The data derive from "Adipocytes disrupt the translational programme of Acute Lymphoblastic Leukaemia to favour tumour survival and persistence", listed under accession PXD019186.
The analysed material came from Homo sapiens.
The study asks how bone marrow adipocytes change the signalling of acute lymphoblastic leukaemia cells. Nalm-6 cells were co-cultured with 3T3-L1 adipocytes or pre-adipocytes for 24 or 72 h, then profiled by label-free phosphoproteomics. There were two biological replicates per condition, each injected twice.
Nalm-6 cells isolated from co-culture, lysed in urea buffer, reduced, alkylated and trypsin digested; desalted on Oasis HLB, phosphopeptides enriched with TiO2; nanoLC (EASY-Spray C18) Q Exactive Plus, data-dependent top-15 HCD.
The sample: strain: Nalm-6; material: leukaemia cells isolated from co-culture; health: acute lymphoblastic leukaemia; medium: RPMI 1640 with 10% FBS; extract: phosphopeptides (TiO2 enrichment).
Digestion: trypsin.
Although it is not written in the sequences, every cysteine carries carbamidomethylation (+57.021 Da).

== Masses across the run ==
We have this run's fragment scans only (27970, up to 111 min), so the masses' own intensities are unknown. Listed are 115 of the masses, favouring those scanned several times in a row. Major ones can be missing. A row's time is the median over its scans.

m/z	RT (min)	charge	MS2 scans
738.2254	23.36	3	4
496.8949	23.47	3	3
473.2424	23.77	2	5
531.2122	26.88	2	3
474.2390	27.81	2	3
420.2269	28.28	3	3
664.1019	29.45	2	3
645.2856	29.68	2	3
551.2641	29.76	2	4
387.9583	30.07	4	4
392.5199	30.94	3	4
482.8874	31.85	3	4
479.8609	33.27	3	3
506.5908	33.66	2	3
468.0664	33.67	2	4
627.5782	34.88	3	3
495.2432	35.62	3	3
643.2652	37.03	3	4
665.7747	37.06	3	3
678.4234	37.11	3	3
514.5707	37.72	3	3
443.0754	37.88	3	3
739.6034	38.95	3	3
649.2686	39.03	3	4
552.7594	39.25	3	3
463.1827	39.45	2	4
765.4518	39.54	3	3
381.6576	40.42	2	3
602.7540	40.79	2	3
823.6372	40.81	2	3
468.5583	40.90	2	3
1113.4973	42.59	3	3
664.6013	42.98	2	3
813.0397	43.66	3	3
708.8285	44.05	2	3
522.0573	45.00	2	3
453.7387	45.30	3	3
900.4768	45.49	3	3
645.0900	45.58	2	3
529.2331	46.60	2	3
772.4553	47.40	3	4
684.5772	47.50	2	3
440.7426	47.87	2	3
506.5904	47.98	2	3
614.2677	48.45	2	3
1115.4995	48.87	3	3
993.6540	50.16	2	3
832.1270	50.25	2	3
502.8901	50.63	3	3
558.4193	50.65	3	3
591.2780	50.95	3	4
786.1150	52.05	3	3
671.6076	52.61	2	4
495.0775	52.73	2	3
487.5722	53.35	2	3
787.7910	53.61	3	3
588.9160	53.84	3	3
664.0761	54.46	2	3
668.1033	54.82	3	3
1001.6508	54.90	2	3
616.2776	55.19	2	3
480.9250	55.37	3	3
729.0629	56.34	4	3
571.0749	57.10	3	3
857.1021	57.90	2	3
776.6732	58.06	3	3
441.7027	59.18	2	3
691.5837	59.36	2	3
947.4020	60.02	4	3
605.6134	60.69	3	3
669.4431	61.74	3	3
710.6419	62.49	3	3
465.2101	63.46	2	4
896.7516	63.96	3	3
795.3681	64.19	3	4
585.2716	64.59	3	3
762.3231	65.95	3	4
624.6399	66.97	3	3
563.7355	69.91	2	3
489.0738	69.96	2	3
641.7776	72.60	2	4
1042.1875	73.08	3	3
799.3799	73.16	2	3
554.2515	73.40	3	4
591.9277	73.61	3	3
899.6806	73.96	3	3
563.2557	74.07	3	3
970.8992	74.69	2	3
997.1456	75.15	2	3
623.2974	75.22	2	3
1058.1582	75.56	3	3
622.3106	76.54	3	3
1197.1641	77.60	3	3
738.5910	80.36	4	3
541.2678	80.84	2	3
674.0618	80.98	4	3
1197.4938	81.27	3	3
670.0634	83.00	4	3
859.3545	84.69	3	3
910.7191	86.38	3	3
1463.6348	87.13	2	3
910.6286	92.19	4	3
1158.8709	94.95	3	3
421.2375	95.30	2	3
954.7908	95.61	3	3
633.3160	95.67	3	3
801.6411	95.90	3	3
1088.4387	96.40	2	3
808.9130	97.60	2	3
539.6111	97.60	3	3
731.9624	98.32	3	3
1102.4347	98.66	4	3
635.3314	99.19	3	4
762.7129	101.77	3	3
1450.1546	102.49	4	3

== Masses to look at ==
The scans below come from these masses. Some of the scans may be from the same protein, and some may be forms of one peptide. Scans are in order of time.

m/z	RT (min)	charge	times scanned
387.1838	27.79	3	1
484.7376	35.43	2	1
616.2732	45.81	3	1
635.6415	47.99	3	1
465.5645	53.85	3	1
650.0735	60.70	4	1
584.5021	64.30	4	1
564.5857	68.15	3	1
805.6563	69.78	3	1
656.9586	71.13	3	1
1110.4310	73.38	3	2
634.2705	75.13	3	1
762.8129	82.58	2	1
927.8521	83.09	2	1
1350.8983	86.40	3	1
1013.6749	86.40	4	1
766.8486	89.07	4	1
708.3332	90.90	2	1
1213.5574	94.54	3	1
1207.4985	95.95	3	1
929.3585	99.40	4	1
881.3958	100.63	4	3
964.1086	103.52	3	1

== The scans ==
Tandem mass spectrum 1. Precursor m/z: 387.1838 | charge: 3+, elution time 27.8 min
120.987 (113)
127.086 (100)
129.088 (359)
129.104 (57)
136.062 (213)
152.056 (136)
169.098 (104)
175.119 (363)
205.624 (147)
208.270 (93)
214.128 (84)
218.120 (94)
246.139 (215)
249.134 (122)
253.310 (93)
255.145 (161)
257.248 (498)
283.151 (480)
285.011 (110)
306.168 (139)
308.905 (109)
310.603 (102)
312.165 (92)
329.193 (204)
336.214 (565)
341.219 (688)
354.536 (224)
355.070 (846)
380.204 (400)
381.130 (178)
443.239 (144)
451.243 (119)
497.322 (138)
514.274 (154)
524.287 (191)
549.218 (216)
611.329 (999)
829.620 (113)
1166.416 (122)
Rank 1: RGS[Phospho]PAPANPGR (very high, 99%)
Assignments:
611.329 → y6+
283.151 → b3-H3PO4+
380.204 → b4-H3PO4+
175.119 → y1+
549.218 → b5+
329.193 → y3+
381.130 → b3+
514.274 → y5+
443.239 → y4+
306.168 → y6++
451.243 → b5-H3PO4+
312.165 → y3-NH3+
214.128 → b2+

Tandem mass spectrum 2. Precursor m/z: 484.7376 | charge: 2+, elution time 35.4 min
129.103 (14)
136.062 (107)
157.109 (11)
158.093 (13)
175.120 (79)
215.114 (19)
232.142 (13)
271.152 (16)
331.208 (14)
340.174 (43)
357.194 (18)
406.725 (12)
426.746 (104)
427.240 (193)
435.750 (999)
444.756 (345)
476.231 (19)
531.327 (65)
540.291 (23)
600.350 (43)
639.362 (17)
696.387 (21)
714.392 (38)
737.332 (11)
Rank 1: RNS[Phospho]SIVGR (very high, 99%)
Assignments:
435.750 → precursor-H3PO4++
175.120 → y1+
531.327 → y5+
340.174 → b3-H3PO4+
600.350 → y6-H3PO4+
714.392 → y7-H3PO4+
540.291 → b5-H3PO4+
696.387 → b7-H3PO4+
476.231 → precursor-NH3++
215.114 → y2-NH3+
639.362 → b6-H3PO4+
271.152 → b2+
331.208 → y3+
158.093 → y1-NH3+
232.142 → y2+
157.109 → y1-H2O+
737.332 → b6+

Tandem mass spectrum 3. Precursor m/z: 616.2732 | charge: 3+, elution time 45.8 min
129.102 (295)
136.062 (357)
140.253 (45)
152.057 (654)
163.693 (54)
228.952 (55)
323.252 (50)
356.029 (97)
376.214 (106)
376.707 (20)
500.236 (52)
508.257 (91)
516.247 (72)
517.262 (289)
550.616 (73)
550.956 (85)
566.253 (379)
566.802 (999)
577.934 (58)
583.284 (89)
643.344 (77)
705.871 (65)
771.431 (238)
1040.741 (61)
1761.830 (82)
Rank 1: KKWAEEFNDET[Phospho]N[Deamidated]VR (very low, 10%); or KKWAEEFNDET[Phospho]NVR picked at isotope +1 (very low, 10%); or KKWAEEFN[Deamidated]DET[Phospho]NVR (very low, 5%)
Deamidation and a 13C precursor both add about 1 Da.
Assignments, assuming the first:
566.253 → b9-NH3++
129.102 → b2++
517.262 → b8++
508.257 → b8-H2O++
643.344 → b5+

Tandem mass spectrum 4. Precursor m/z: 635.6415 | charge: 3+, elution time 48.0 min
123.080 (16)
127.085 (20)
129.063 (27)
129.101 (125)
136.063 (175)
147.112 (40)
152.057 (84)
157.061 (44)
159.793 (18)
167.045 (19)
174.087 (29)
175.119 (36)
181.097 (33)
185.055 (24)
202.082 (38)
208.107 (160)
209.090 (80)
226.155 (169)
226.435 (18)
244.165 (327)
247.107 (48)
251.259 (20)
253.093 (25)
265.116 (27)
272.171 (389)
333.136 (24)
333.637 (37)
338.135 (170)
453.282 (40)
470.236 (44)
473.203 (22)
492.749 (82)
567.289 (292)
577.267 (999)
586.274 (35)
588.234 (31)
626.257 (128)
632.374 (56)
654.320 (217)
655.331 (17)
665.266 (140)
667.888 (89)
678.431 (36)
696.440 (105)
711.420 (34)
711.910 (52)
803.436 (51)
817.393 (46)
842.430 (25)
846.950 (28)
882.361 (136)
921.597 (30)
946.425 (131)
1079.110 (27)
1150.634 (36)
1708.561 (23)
Rank 1: NSS[Phospho]DSAIDNPKPNKLPK (high, 85%); or NSSDS[Phospho]AIDNPKPNKLPK (very low, 10%)
The doubt is over which residue is modified.
Assignments, assuming the first:
244.165 → y2+
226.155 → y2-H2O+
129.101 → y1-H2O+
696.440 → y6+
667.888 → y12++
632.374 → y11++
803.436 → y15-H3PO4++
147.112 → y1+
202.082 → b2+
921.597 → y8+
174.087 → a2+
846.950 → y16-H3PO4++
185.055 → b2-NH3+

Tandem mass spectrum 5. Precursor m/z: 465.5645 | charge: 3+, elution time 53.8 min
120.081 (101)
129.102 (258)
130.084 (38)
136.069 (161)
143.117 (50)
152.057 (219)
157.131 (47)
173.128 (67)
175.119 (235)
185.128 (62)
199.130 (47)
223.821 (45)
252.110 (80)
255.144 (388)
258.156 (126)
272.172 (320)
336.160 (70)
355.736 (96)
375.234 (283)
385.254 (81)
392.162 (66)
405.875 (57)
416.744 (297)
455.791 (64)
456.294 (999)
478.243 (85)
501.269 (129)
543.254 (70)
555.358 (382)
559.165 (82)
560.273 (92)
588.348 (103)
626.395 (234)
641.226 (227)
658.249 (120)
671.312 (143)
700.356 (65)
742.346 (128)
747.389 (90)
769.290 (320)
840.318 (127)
Rank 1: RTS[Phospho]SEQAVALPR (low, 60%); or RTSS[Phospho]EQAVALPR (very low, 35%)
The doubt is over which residue is modified.
Assignments, assuming the first:
456.294 → y4+
255.144 → y2-NH3+
555.358 → y5+
272.172 → y2+
769.290 → b6+
175.119 → y1+
626.395 → y6+
641.226 → b5+
671.312 → b6-H3PO4+
742.346 → b7-H3PO4+
840.318 → b7+
258.156 → b2+
385.254 → y3+
543.254 → b5-H3PO4+
336.160 → b6-H3PO4++
185.128 → int(AL)

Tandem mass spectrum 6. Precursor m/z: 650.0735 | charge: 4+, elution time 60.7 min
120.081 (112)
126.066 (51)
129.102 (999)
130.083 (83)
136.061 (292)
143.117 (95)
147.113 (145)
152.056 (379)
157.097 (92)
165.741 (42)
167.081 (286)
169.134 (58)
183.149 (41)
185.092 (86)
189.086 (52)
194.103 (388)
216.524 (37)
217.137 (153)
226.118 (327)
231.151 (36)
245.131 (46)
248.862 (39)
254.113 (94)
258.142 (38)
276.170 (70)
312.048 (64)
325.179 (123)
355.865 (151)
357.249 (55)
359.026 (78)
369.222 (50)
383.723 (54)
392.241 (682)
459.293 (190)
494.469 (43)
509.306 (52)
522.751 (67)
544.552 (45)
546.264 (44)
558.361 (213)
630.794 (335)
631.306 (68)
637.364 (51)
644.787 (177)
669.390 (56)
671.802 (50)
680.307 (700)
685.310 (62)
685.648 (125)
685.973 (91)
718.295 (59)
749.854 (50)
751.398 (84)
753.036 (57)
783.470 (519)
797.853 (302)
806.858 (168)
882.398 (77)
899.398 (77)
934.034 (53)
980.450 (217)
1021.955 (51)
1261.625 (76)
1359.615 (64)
Rank 1: T[Phospho]DSQSVRHSPIAPSSPSPQVLAQK (very low, 35%); or TDSQSVRHS[Phospho]PIAPSSPSPQVLAQK (very low, 30%); or TDS[Phospho]QSVRHSPIAPSSPSPQVLAQK (very low, 15%); or TDSQS[Phospho]VRHSPIAPSSPSPQVLAQK (very low, 10%)
The doubt is over which residue is modified.
Assignments, assuming the first:
129.102 → y1-H2O+
680.307 → b12++
392.241 → y7++
783.470 → y7+
980.450 → b9-H3PO4+
558.361 → y5+
459.293 → y4+
644.787 → b11++
806.858 → b15-H2O++
147.113 → y1+
899.398 → b17-NH3++
1261.625 → b12-H3PO4+
1359.615 → b12+
669.390 → y6-NH3+
383.723 → y7-NH3++
509.306 → int(PQVLA)
637.364 → int(PQVLAQ)
258.142 → y2-NH3+

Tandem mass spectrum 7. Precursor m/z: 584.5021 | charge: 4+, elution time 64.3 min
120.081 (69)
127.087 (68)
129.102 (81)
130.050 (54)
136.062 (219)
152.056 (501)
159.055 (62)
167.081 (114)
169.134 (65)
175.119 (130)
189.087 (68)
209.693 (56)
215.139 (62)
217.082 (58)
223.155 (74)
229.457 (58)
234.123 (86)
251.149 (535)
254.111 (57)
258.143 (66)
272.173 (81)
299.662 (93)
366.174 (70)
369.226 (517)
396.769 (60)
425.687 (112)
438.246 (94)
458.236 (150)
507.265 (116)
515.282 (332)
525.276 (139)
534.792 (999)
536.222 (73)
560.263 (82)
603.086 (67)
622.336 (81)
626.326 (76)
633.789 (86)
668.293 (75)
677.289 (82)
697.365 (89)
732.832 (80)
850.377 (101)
Rank 1: LHDFLAHSSEESEETSS[Phospho]PPR (very high, 98%)
Assignments:
251.149 → b2+
369.226 → y3+
525.276 → y5-H3PO4+
175.119 → y1+
438.246 → y4-H3PO4+
697.365 → b6+
633.789 → b11++
560.263 → b10-H2O++
272.173 → y2+
732.832 → b13-H2O++
626.326 → b5+
668.293 → b12-H2O++
223.155 → a2+
536.222 → y4+
366.174 → b3+
120.081 → imm F

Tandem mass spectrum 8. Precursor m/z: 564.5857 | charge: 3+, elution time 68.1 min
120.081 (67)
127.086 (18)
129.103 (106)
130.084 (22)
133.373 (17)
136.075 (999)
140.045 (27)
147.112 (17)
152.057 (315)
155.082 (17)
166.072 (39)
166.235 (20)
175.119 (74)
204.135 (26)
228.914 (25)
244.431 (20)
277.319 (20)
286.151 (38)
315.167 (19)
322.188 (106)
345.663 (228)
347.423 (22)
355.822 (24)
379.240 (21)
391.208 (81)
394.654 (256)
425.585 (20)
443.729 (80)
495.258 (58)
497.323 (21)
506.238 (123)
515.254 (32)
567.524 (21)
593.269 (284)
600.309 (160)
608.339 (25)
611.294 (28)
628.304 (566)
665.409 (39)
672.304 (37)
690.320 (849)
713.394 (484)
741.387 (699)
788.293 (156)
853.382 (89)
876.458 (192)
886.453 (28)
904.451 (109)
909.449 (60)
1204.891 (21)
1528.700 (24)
Rank 1: ERPSSAIYPSDS[Phospho]FR (high, 95%)
Assignments:
136.075 → imm Y
690.320 → y6-H3PO4+
741.387 → b7+
628.304 → b6+
713.394 → a7+
593.269 → y5-H3PO4+
394.654 → y6++
345.663 → y6-H3PO4++
876.458 → a8+
600.309 → a6+
788.293 → y6+
506.238 → y4-H3PO4+
904.451 → b8+
322.188 → y2+
853.382 → y7-H3PO4+
391.208 → y3-H3PO4+
443.729 → b8-H2O++
175.119 → y1+
120.081 → imm F
286.151 → b2+

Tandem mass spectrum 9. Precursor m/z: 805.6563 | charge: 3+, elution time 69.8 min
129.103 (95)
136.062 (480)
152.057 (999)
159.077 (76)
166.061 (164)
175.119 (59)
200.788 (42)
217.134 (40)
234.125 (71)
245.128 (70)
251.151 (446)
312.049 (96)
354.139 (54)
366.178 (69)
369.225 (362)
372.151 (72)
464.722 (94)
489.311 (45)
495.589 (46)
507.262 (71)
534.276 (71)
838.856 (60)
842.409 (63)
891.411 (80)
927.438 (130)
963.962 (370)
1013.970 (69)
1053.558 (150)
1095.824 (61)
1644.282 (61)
Rank 1: LHDFLAHSSEES[Phospho]EETSS[Phospho]PPR (very low, 15%); or LHDFLAHSSEESEETS[Phospho]S[Phospho]PPR (very low, 10%); or LHDFLAHSSEESEET[Phospho]SS[Phospho]PPR (very low, 10%); or LHDFLAHSS[Phospho]EESEETSS[Phospho]PPR (very low, 10%)
The doubt is over which residue is modified.
Assignments, assuming the first:
251.151 → b2+
369.225 → y3+
366.178 → b3+
175.119 → y1+
354.139 → y6-NH3++

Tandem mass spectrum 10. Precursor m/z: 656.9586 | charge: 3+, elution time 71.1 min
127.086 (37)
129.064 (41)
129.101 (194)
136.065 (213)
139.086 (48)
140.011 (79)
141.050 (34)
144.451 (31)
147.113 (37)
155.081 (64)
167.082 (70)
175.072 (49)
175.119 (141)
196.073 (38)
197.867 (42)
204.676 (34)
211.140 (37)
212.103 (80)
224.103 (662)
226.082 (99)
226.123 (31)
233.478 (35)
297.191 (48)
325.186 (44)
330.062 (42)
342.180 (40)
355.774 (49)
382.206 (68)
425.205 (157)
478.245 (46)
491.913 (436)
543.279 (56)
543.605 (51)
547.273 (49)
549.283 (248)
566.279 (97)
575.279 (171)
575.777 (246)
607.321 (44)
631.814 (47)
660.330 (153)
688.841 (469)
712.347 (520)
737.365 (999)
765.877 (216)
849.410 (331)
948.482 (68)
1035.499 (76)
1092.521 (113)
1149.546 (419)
Rank 1: SSS[Phospho]PGPGGLGGSVHYATMAR (high, 90%)
Assignments:
737.365 → y15++
712.347 → y6+
688.841 → y14++
1149.546 → y11+
849.410 → y7+
549.283 → y5+
765.877 → y16++
575.279 → y11++
425.205 → y7++
660.330 → y13++
175.119 → y1+
1092.521 → y10+
566.279 → y11-H2O++
212.103 → int(GPG)
1035.499 → y9+
948.482 → y8+
155.081 → int(PG)
175.072 → b2+
631.814 → y12++
478.245 → y4+
325.186 → int(PGGL)
127.086 → int(PG-CO)

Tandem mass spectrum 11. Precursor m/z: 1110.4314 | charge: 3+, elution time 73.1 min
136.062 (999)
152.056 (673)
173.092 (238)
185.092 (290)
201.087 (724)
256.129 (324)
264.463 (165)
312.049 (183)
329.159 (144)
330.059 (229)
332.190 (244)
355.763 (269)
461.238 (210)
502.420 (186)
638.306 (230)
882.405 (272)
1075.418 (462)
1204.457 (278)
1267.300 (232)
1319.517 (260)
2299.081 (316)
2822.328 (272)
Rank 1: AEEPPSQLDQDTQVQDMDEGS[Phospho]DDEEEGQK (low, 60%)
Assignments:
201.087 → b2+
1075.418 → y10-H3PO4+
1204.457 → y11-H3PO4+
332.190 → y3+
173.092 → a2+
461.238 → y4+

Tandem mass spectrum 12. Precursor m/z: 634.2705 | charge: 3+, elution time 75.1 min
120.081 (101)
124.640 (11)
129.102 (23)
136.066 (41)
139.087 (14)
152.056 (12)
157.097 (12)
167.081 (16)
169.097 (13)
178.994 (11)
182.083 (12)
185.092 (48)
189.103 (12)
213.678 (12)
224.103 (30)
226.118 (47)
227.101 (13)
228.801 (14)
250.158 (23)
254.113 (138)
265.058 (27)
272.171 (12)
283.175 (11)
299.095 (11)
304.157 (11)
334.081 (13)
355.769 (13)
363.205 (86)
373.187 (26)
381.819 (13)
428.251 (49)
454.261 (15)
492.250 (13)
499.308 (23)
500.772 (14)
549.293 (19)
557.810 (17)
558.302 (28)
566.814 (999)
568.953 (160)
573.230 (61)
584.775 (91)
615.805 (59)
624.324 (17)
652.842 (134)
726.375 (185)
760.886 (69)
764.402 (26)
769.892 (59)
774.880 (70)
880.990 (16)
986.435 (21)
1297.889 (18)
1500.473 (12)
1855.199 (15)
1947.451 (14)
Rank 1: S[Phospho]PSFGDPQLS[Phospho]PEARPR (very high, 98%)
Assignments:
566.814 → y10-H3PO4++
726.375 → y13-H3PO4++
254.113 → b3-H3PO4+
652.842 → y12-H3PO4++
120.081 → imm F
363.205 → y6++
573.230 → b6-H3PO4+
769.892 → y14-H3PO4++
615.805 → y10++
185.092 → int(PS)
226.118 → int(PQ)
265.058 → b2+
250.158 → y4++
499.308 → y4+
624.324 → y11-H3PO4++
167.081 → b2-H3PO4+
454.261 → y8-H3PO4++
334.081 → b3-H2O+
227.101 → int(PE)
272.171 → y2+
157.097 → int(PS-CO)

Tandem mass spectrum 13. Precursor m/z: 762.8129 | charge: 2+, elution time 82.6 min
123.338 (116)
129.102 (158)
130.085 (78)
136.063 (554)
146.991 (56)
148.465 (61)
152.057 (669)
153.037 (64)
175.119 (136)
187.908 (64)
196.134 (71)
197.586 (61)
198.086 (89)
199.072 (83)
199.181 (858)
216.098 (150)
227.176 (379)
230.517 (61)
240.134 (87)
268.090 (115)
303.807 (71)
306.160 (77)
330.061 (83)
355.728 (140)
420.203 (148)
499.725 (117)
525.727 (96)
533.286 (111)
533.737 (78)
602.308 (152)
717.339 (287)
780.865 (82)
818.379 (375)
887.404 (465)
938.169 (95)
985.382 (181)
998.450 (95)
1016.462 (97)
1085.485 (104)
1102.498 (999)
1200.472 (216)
Rank 1: ILSQS[Phospho]TDS[Phospho]LNMR (high, 85%); or ILS[Phospho]QSTDS[Phospho]LNMR (very low, 10%)
The doubt is over which residue is modified.
Assignments, assuming the first:
199.181 → a2+
227.176 → b2+
818.379 → y7-H3PO4+
717.339 → y6-H3PO4+
1200.472 → y10-H3PO4+
985.382 → y8-H3PO4+
602.308 → y5-H3PO4+
420.203 → y3+
175.119 → y1+
533.286 → y4+
306.160 → y2+

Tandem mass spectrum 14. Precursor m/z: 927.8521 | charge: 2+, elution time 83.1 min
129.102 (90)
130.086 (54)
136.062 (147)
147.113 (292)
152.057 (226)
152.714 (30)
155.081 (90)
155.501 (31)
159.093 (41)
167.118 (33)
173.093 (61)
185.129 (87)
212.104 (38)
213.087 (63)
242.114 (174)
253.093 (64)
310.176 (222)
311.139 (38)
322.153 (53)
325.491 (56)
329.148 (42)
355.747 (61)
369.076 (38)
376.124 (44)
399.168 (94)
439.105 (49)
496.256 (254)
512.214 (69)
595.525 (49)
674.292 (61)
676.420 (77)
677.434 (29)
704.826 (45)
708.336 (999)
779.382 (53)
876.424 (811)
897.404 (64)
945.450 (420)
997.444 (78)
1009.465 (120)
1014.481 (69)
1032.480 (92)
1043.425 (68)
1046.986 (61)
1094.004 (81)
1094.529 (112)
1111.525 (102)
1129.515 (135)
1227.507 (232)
Rank 1: ATS[Phospho]SSNPSS[Phospho]PAPDWYK (low, 40%); or ATSS[Phospho]SNPSS[Phospho]PAPDWYK (very low, 25%); or ATSSS[Phospho]NPSS[Phospho]PAPDWYK (very low, 25%); or AT[Phospho]SSSNPSS[Phospho]PAPDWYK (very low, 5%)
The doubt is over which residue is modified.
Assignments, assuming the first:
708.336 → y5+
876.424 → y7+
945.450 → y8-H3PO4+
147.113 → y1+
496.256 → y3+
1227.507 → y10+
310.176 → y2+
242.114 → b3-H3PO4+
399.168 → int(PDW)
1032.480 → y9-H3PO4+
155.081 → b2-H2O+
129.102 → y1-H2O+
1043.425 → y8+
213.087 → int(PD)
173.093 → b2+
130.086 → y1-NH3+
329.148 → b4-H3PO4+
159.093 → imm W
212.104 → int(NP)

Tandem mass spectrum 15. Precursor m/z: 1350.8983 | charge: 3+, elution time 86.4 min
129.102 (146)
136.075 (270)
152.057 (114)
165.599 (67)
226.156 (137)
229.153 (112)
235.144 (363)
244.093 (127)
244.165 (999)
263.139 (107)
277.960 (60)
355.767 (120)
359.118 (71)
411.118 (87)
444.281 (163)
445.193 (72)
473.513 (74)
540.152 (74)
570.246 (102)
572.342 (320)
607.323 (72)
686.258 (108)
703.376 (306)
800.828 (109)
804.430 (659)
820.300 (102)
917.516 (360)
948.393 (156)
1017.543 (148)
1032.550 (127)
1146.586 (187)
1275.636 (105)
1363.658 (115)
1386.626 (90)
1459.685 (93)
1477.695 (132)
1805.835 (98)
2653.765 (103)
Rank 1: YVES[Phospho]DDEKPLDDETVNEDASNENSENDITMQSLPK (moderate, 80%)
Assignments:
244.165 → y2+
804.430 → y7+
235.144 → a2+
917.516 → y8+
572.342 → y5+
703.376 → y6+
136.075 → imm Y
1146.586 → y10+
444.281 → y4+
948.393 → b8-H3PO4+
129.102 → y1-H2O+
226.156 → y2-H2O+
244.093 → int(NE)
1032.550 → y9+
263.139 → b2+
1275.636 → y11+
820.300 → b7-H3PO4+
1459.685 → y13-NH3+
445.193 → int(DETV)
359.118 → int(NED)

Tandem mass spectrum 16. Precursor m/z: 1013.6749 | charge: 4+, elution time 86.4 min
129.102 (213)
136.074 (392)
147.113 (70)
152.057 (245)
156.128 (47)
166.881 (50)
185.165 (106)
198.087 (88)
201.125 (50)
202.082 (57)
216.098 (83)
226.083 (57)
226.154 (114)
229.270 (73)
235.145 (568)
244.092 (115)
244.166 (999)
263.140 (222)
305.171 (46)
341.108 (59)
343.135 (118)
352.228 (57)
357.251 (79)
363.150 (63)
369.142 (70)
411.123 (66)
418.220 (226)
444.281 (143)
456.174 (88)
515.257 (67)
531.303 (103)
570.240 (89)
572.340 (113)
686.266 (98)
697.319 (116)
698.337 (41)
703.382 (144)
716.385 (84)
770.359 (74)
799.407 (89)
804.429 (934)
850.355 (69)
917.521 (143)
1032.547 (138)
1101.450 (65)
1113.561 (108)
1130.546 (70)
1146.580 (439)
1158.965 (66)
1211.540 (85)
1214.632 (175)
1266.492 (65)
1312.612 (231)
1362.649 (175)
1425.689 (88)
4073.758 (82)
Rank 1: YVES[Phospho]DDEKPLDDETVNEDASNENSENDITMQSLPK picked at isotope +1 (very low, 35%); or YVESDDEKPLDDETVNEDAS[Phospho]NENSENDITMQSLPK picked at isotope +1 (very low, 35%); or YVESDDEKPLDDETVN[Deamidated]EDAS[Phospho]NENSENDITMQSLPK (very low, 5%); or YVESDDEKPLDDET[Phospho]VNEDASNENSENDITMQSLPK picked at isotope +1 (very low, 5%)
Assignments, assuming the first:
244.166 → y2+
804.429 → y7+
235.145 → a2+
1146.580 → y10+
136.074 → imm Y
263.140 → b2+
129.102 → y1-H2O+
1362.649 → y12+
703.382 → y6+
444.281 → y4+
917.521 → y8+
1032.547 → y9+
244.092 → int(NE)
226.154 → y2-H2O+
572.340 → y5+
686.266 → b11++
570.240 → int(PLDDE)
198.087 → int(QS-H2O)
216.098 → int(QS)
357.251 → y3+
147.113 → y1+
226.083 → int(NE-H2O)
202.082 → int(SN)
201.125 → int(TV)

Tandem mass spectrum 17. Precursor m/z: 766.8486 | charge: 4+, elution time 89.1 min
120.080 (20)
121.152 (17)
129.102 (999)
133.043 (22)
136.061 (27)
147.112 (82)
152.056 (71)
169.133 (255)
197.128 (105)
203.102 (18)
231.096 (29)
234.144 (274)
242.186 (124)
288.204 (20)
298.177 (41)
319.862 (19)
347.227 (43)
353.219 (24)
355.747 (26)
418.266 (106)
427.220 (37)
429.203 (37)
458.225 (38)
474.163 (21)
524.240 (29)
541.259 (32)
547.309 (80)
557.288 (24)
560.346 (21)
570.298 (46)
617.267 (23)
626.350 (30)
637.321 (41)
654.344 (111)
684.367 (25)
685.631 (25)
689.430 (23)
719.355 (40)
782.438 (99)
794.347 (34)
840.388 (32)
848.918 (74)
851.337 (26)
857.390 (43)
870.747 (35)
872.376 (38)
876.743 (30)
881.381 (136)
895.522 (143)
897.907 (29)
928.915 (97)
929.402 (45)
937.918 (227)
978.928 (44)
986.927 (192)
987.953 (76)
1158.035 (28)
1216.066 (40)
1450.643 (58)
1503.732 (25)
Rank 1: IKPVTENLVLS[Phospho]SHTGFCQS[Phospho]SGDEALSK (very low, 15%); or IKPVTENLVLS[Phospho]SHTGFCQSS[Phospho]GDEALSK (very low, 10%); or IKPVTENLVLSSHTGFCQS[Phospho]S[Phospho]GDEALSK (very low, 10%); or IKPVTENLVLSS[Phospho]HTGFCQS[Phospho]SGDEALSK (very low, 10%)
The doubt is over which residue is modified.
Assignments, assuming the first:
129.102 → y1-H2O+
234.144 → y2+
895.522 → b8+
242.186 → b2+
654.344 → int(PVTENL)
418.266 → y4+
782.438 → b7+
147.112 → y1+
547.309 → y5+
347.227 → y3+
298.177 → int(PVT)
719.355 → y7+
458.225 → int(TENL)
427.220 → int(PVTE)
541.259 → int(PVTEN)
133.043 → imm C(cam)
120.080 → imm F

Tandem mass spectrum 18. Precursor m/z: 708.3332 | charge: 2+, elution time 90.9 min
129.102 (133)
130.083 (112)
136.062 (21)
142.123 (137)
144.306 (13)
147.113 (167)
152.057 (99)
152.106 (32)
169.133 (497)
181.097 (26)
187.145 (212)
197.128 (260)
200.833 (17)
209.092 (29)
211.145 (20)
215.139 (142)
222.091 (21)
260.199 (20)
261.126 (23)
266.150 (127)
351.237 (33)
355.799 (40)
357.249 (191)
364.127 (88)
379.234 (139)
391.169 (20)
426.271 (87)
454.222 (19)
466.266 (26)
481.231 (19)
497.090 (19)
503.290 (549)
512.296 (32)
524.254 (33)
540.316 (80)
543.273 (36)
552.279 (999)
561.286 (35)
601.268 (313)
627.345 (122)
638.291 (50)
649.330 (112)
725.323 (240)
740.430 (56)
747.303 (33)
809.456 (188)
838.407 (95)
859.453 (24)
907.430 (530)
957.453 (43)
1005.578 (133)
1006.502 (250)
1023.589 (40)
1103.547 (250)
Rank 1: LTPVS[Phospho]LSNS[Phospho]PIK (very high, 99%)
Assignments:
552.279 → y10-H3PO4++
907.430 → y8-H3PO4+
601.268 → y10++
197.128 → b2-H2O+
1006.502 → y9-H3PO4+
1103.547 → y10-H3PO4+
725.323 → y6+
187.145 → a2+
357.249 → y3+
147.113 → y1+
215.139 → b2+
129.102 → y1-H2O+
627.345 → y6-H3PO4+
838.407 → y7+
364.127 → int(PVS[Phospho])
426.271 → y4-H3PO4+
540.316 → y5-H3PO4+
740.430 → y7-H3PO4+
638.291 → y5+
260.199 → y2+
211.145 → int(PI)
454.222 → y8-H3PO4++

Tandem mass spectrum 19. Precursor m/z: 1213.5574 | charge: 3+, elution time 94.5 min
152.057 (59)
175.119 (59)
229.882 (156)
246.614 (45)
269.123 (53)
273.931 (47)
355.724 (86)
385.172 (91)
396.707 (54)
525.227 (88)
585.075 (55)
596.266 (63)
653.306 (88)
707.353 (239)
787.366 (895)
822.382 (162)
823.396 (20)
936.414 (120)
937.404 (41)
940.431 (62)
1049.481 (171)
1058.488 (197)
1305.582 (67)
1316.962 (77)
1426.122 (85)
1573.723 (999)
Rank 1: LAS[Phospho]PSGSTSSGLEVVAPEGTSAPGGGPGTLDDSATICR (very low, 25%); or LASPSGSTSS[Phospho]GLEVVAPEGTSAPGGGPGTLDDSATICR (very low, 5%); or LASPS[Phospho]GSTSSGLEVVAPEGTSAPGGGPGTLDDSATICR (very low, 5%); or LASPSGS[Phospho]TSSGLEVVAPEGTSAPGGGPGTLDDSATICR (very low, 5%)
The doubt is over which residue is modified.
Assignments, assuming the first:
1573.723 → y16+
787.366 → y16++
707.353 → y6+
1058.488 → y22++
1049.481 → y22-H2O++
822.382 → y7+
936.414 → y20-H2O++
385.172 → int(PEGT)
653.306 → y12++
596.266 → y11-NH3++
175.119 → y1+
269.123 → int(PGGG)
937.404 → y8+

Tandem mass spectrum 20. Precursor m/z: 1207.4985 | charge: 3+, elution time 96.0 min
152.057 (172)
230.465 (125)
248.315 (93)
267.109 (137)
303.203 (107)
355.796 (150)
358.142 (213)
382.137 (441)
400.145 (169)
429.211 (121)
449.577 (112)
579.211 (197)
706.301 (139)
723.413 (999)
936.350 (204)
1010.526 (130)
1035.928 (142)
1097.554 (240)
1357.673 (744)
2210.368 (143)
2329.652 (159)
Rank 1: [Gln->pyro-Glu]-QGSGSSQPMEVQEGYGFGS[Phospho]GDDPYSSAEPHVSGVK (very low, 25%); or [Gln->pyro-Glu]-QGSGSSQPMEVQEGY[Phospho]GFGSGDDPYSSAEPHVSGVK (very low, 10%); or [Gln->pyro-Glu]-QGS[Phospho]GSSQPMEVQEGYGFGSGDDPYSSAEPHVSGVK (very low, 10%); or [Gln->pyro-Glu]-QGSGSS[Phospho]QPMEVQEGYGFGSGDDPYSSAEPHVSGVK (very low, 10%)
The doubt is over which residue is modified.
Assignments, assuming the first:
723.413 → y7+
1357.673 → y13+
382.137 → b5-H2O+
1097.554 → y11+
358.142 → int(PME)
400.145 → b5+
1010.526 → y10+
303.203 → y3+

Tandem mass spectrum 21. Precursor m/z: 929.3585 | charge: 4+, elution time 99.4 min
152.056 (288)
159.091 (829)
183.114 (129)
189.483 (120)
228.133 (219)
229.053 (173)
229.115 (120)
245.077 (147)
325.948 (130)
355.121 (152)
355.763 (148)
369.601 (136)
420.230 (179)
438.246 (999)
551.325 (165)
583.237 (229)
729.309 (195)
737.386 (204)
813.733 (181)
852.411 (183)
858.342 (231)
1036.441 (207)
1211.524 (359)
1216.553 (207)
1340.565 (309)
Rank 1: GAVENEEDLPELS[Phospho]DS[Phospho]GDEAAWEDEDDADLPHGK (high, 90%)
Assignments:
438.246 → y4+
159.091 → imm W
1211.524 → y11+
1340.565 → y12+
583.237 → b6-NH3+
228.133 → b3+
1036.441 → b10-H2O+
737.386 → y7+
729.309 → b7+
852.411 → y8+
551.325 → y5+
245.077 → int(ED)

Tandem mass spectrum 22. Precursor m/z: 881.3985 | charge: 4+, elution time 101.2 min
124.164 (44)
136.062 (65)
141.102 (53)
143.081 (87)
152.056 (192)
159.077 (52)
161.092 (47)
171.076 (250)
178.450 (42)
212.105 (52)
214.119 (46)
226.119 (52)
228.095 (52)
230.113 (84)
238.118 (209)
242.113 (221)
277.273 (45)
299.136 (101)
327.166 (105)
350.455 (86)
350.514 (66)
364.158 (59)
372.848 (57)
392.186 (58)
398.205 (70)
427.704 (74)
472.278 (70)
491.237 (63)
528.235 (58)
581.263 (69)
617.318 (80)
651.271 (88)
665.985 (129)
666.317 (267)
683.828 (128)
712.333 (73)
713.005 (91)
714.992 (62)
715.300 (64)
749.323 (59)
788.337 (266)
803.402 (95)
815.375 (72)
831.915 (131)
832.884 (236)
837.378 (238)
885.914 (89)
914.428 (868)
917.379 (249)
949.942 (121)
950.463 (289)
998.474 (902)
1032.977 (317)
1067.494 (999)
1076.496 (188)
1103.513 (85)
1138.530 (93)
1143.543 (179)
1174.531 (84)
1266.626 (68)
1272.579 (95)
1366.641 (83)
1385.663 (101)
Rank 1: STAPSAAASASASAAASS[Phospho]PAGGGAEALELLEHCGVCR (moderate, 80%)
Assignments:
998.474 → y19++
914.428 → y17++
1032.977 → y20-H3PO4++
666.317 → y19+++ M+1
788.337 → y6+
171.076 → b2-H2O+
917.379 → y7+
242.113 → b3-H2O+
1076.496 → y21-H3PO4++
1143.543 → y9+
665.985 → y19+++
949.942 → y18++
327.166 → int(APSA)
1385.663 → y11+
1272.579 → y10+
885.914 → y16++
651.271 → y5+
143.081 → int(AA)
230.113 → int(SAA)
815.375 → b10+
398.205 → int(PSAAA)
491.237 → y4+
226.119 → int(PAG)
159.077 → int(SA)
212.105 → int(SAA-H2O)
161.092 → a2+
214.119 → int(AAA)

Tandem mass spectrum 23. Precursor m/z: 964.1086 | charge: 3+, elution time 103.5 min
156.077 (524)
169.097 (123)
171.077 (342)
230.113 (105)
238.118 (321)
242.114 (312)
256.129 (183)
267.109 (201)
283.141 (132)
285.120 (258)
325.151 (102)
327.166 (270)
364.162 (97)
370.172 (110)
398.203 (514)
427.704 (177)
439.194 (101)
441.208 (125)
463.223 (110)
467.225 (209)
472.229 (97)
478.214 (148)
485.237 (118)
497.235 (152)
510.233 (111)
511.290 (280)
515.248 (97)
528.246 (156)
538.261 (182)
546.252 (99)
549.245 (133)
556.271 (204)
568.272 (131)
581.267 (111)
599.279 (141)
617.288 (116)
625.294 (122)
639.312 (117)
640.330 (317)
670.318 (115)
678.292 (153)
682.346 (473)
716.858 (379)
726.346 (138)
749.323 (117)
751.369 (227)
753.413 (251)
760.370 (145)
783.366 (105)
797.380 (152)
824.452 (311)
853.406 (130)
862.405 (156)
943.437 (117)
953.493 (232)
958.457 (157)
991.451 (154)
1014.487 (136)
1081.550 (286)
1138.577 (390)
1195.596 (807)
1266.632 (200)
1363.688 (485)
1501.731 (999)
Rank 1: STAPSAAASASASAAASS[Phospho]PAGGGAEALELLEH (moderate, 70%); or STAPSAAASASAS[Phospho]AAASSPAGGGAEALELLEH (very low, 5%); or STAPSAAASASASAAAS[Phospho]SPAGGGAEALELLEH (very low, 5%); or STAPSAAAS[Phospho]ASASAAASSPAGGGAEALELLEH (very low, 5%)
The doubt is over which residue is modified.
Assignments, assuming the first:
1195.596 → y12+
156.077 → y1+
398.203 → y3+
1363.688 → y14+
682.346 → y14++
1138.577 → y11+
716.858 → y15-H3PO4++
171.077 → b2-H2O+
238.118 → int(APS-H2O)
640.330 → y5+
242.114 → b3-H2O+
824.452 → y7+
1081.550 → y10+
511.290 → y4+
327.166 → int(APSA)
285.120 → y2+
753.413 → y6+
953.493 → y8+
267.109 → y2-H2O+
1266.632 → y13+
256.129 → int(APS)
797.380 → b10-H2O+
497.235 → b6-H2O+
760.370 → y16-H3PO4++
726.346 → b9-H2O+
283.141 → int(PAGG)
568.272 → b7-H2O+
169.097 → int(AP)
485.237 → int(PSAAAS)
639.312 → b8-H2O+
230.113 → int(SAA)
515.248 → b6+

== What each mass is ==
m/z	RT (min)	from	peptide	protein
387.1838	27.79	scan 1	RGS[Phospho]PAPANPGR	RPS6KA4
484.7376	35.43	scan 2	RNS[Phospho]SIVGR	DOCK7
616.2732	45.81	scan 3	KKWAEEFNDET[Phospho]N[Deamidated]VR (only a guess)	ATRX, if the peptide is right
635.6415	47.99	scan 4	NSS[Phospho]DSAIDNPKPNKLPK (site uncertain)	ATRX
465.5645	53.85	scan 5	RTS[Phospho]SEQAVALPR (site uncertain)	NFATC4
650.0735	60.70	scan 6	T[Phospho]DSQSVRHSPIAPSSPSPQVLAQK (site uncertain)	INCENP
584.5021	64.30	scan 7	LHDFLAHSSEESEETSS[Phospho]PPR	ATRX
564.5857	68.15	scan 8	ERPSSAIYPSDS[Phospho]FR	ARHGEF2
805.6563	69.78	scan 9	LHDFLAHSSEES[Phospho]EETSS[Phospho]PPR (only a guess)	ATRX, if the peptide is right
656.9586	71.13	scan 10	SSS[Phospho]PGPGGLGGSVHYATMAR	DOCK7
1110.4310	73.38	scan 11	AEEPPSQLDQDTQVQDMDEGS[Phospho]DDEEEGQK (uncertain)	SF3A1, if the peptide is right
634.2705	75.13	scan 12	S[Phospho]PSFGDPQLS[Phospho]PEARPR	SVIL
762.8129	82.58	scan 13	ILSQS[Phospho]TDS[Phospho]LNMR (site uncertain)	ARHGEF2
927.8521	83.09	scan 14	ATS[Phospho]SSNPSS[Phospho]PAPDWYK (site uncertain)	ATRX
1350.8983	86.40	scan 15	YVES[Phospho]DDEKPLDDETVNEDASNENSENDITMQSLPK (uncertain)	ATRX, if the peptide is right
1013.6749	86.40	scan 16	YVES[Phospho]DDEKPLDDETVNEDASNENSENDITMQSLPK picked at isotope +1 (modification uncertain)	ATRX
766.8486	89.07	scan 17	IKPVTENLVLS[Phospho]SHTGFCQS[Phospho]SGDEALSK (only a guess)	ATRX, if the peptide is right
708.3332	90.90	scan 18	LTPVS[Phospho]LSNS[Phospho]PIK	ATRX
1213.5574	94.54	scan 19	LAS[Phospho]PSGSTSSGLEVVAPEGTSAPGGGPGTLDDSATICR (only a guess)	TRIM28, if the peptide is right
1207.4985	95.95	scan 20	[Gln->pyro-Glu]-QGSGSSQPMEVQEGYGFGS[Phospho]GDDPYSSAEPHVSGVK (only a guess)	TRIM28, if the peptide is right
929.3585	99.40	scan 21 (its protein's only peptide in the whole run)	GAVENEEDLPELS[Phospho]DS[Phospho]GDEAAWEDEDDADLPHGK	PRMT3 (rests on one peptide)
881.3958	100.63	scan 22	STAPSAAASASASAAASS[Phospho]PAGGGAEALELLEHCGVCR (uncertain)	TRIM28, if the peptide is right
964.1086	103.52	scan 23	STAPSAAASASASAAASS[Phospho]PAGGGAEALELLEH (site uncertain)	TRIM28

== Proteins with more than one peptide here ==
- Scans 2 and 10: 2 peptides of Dedicator of cytokinesis protein 7 (DOCK7, Q96N67). These scans cover residues 437-444 and 862-881 of its 2140 residues.
- Scans 4, 7, 14, 16 and 18: 5 peptides of Transcriptional regulator ATRX (ATRX, P46100). These scans cover residues 18-37, 89-123, 590-601, 702-718 and 1988-2003 of its 2492 residues. Scans 3, 9, 15 and 17 may belong here too.
- Scans 8 and 13: 2 peptides of Rho guanine nucleotide exchange factor 2 (ARHGEF2, Q92974). These scans cover residues 118-131 and 170-181 of its 986 residues.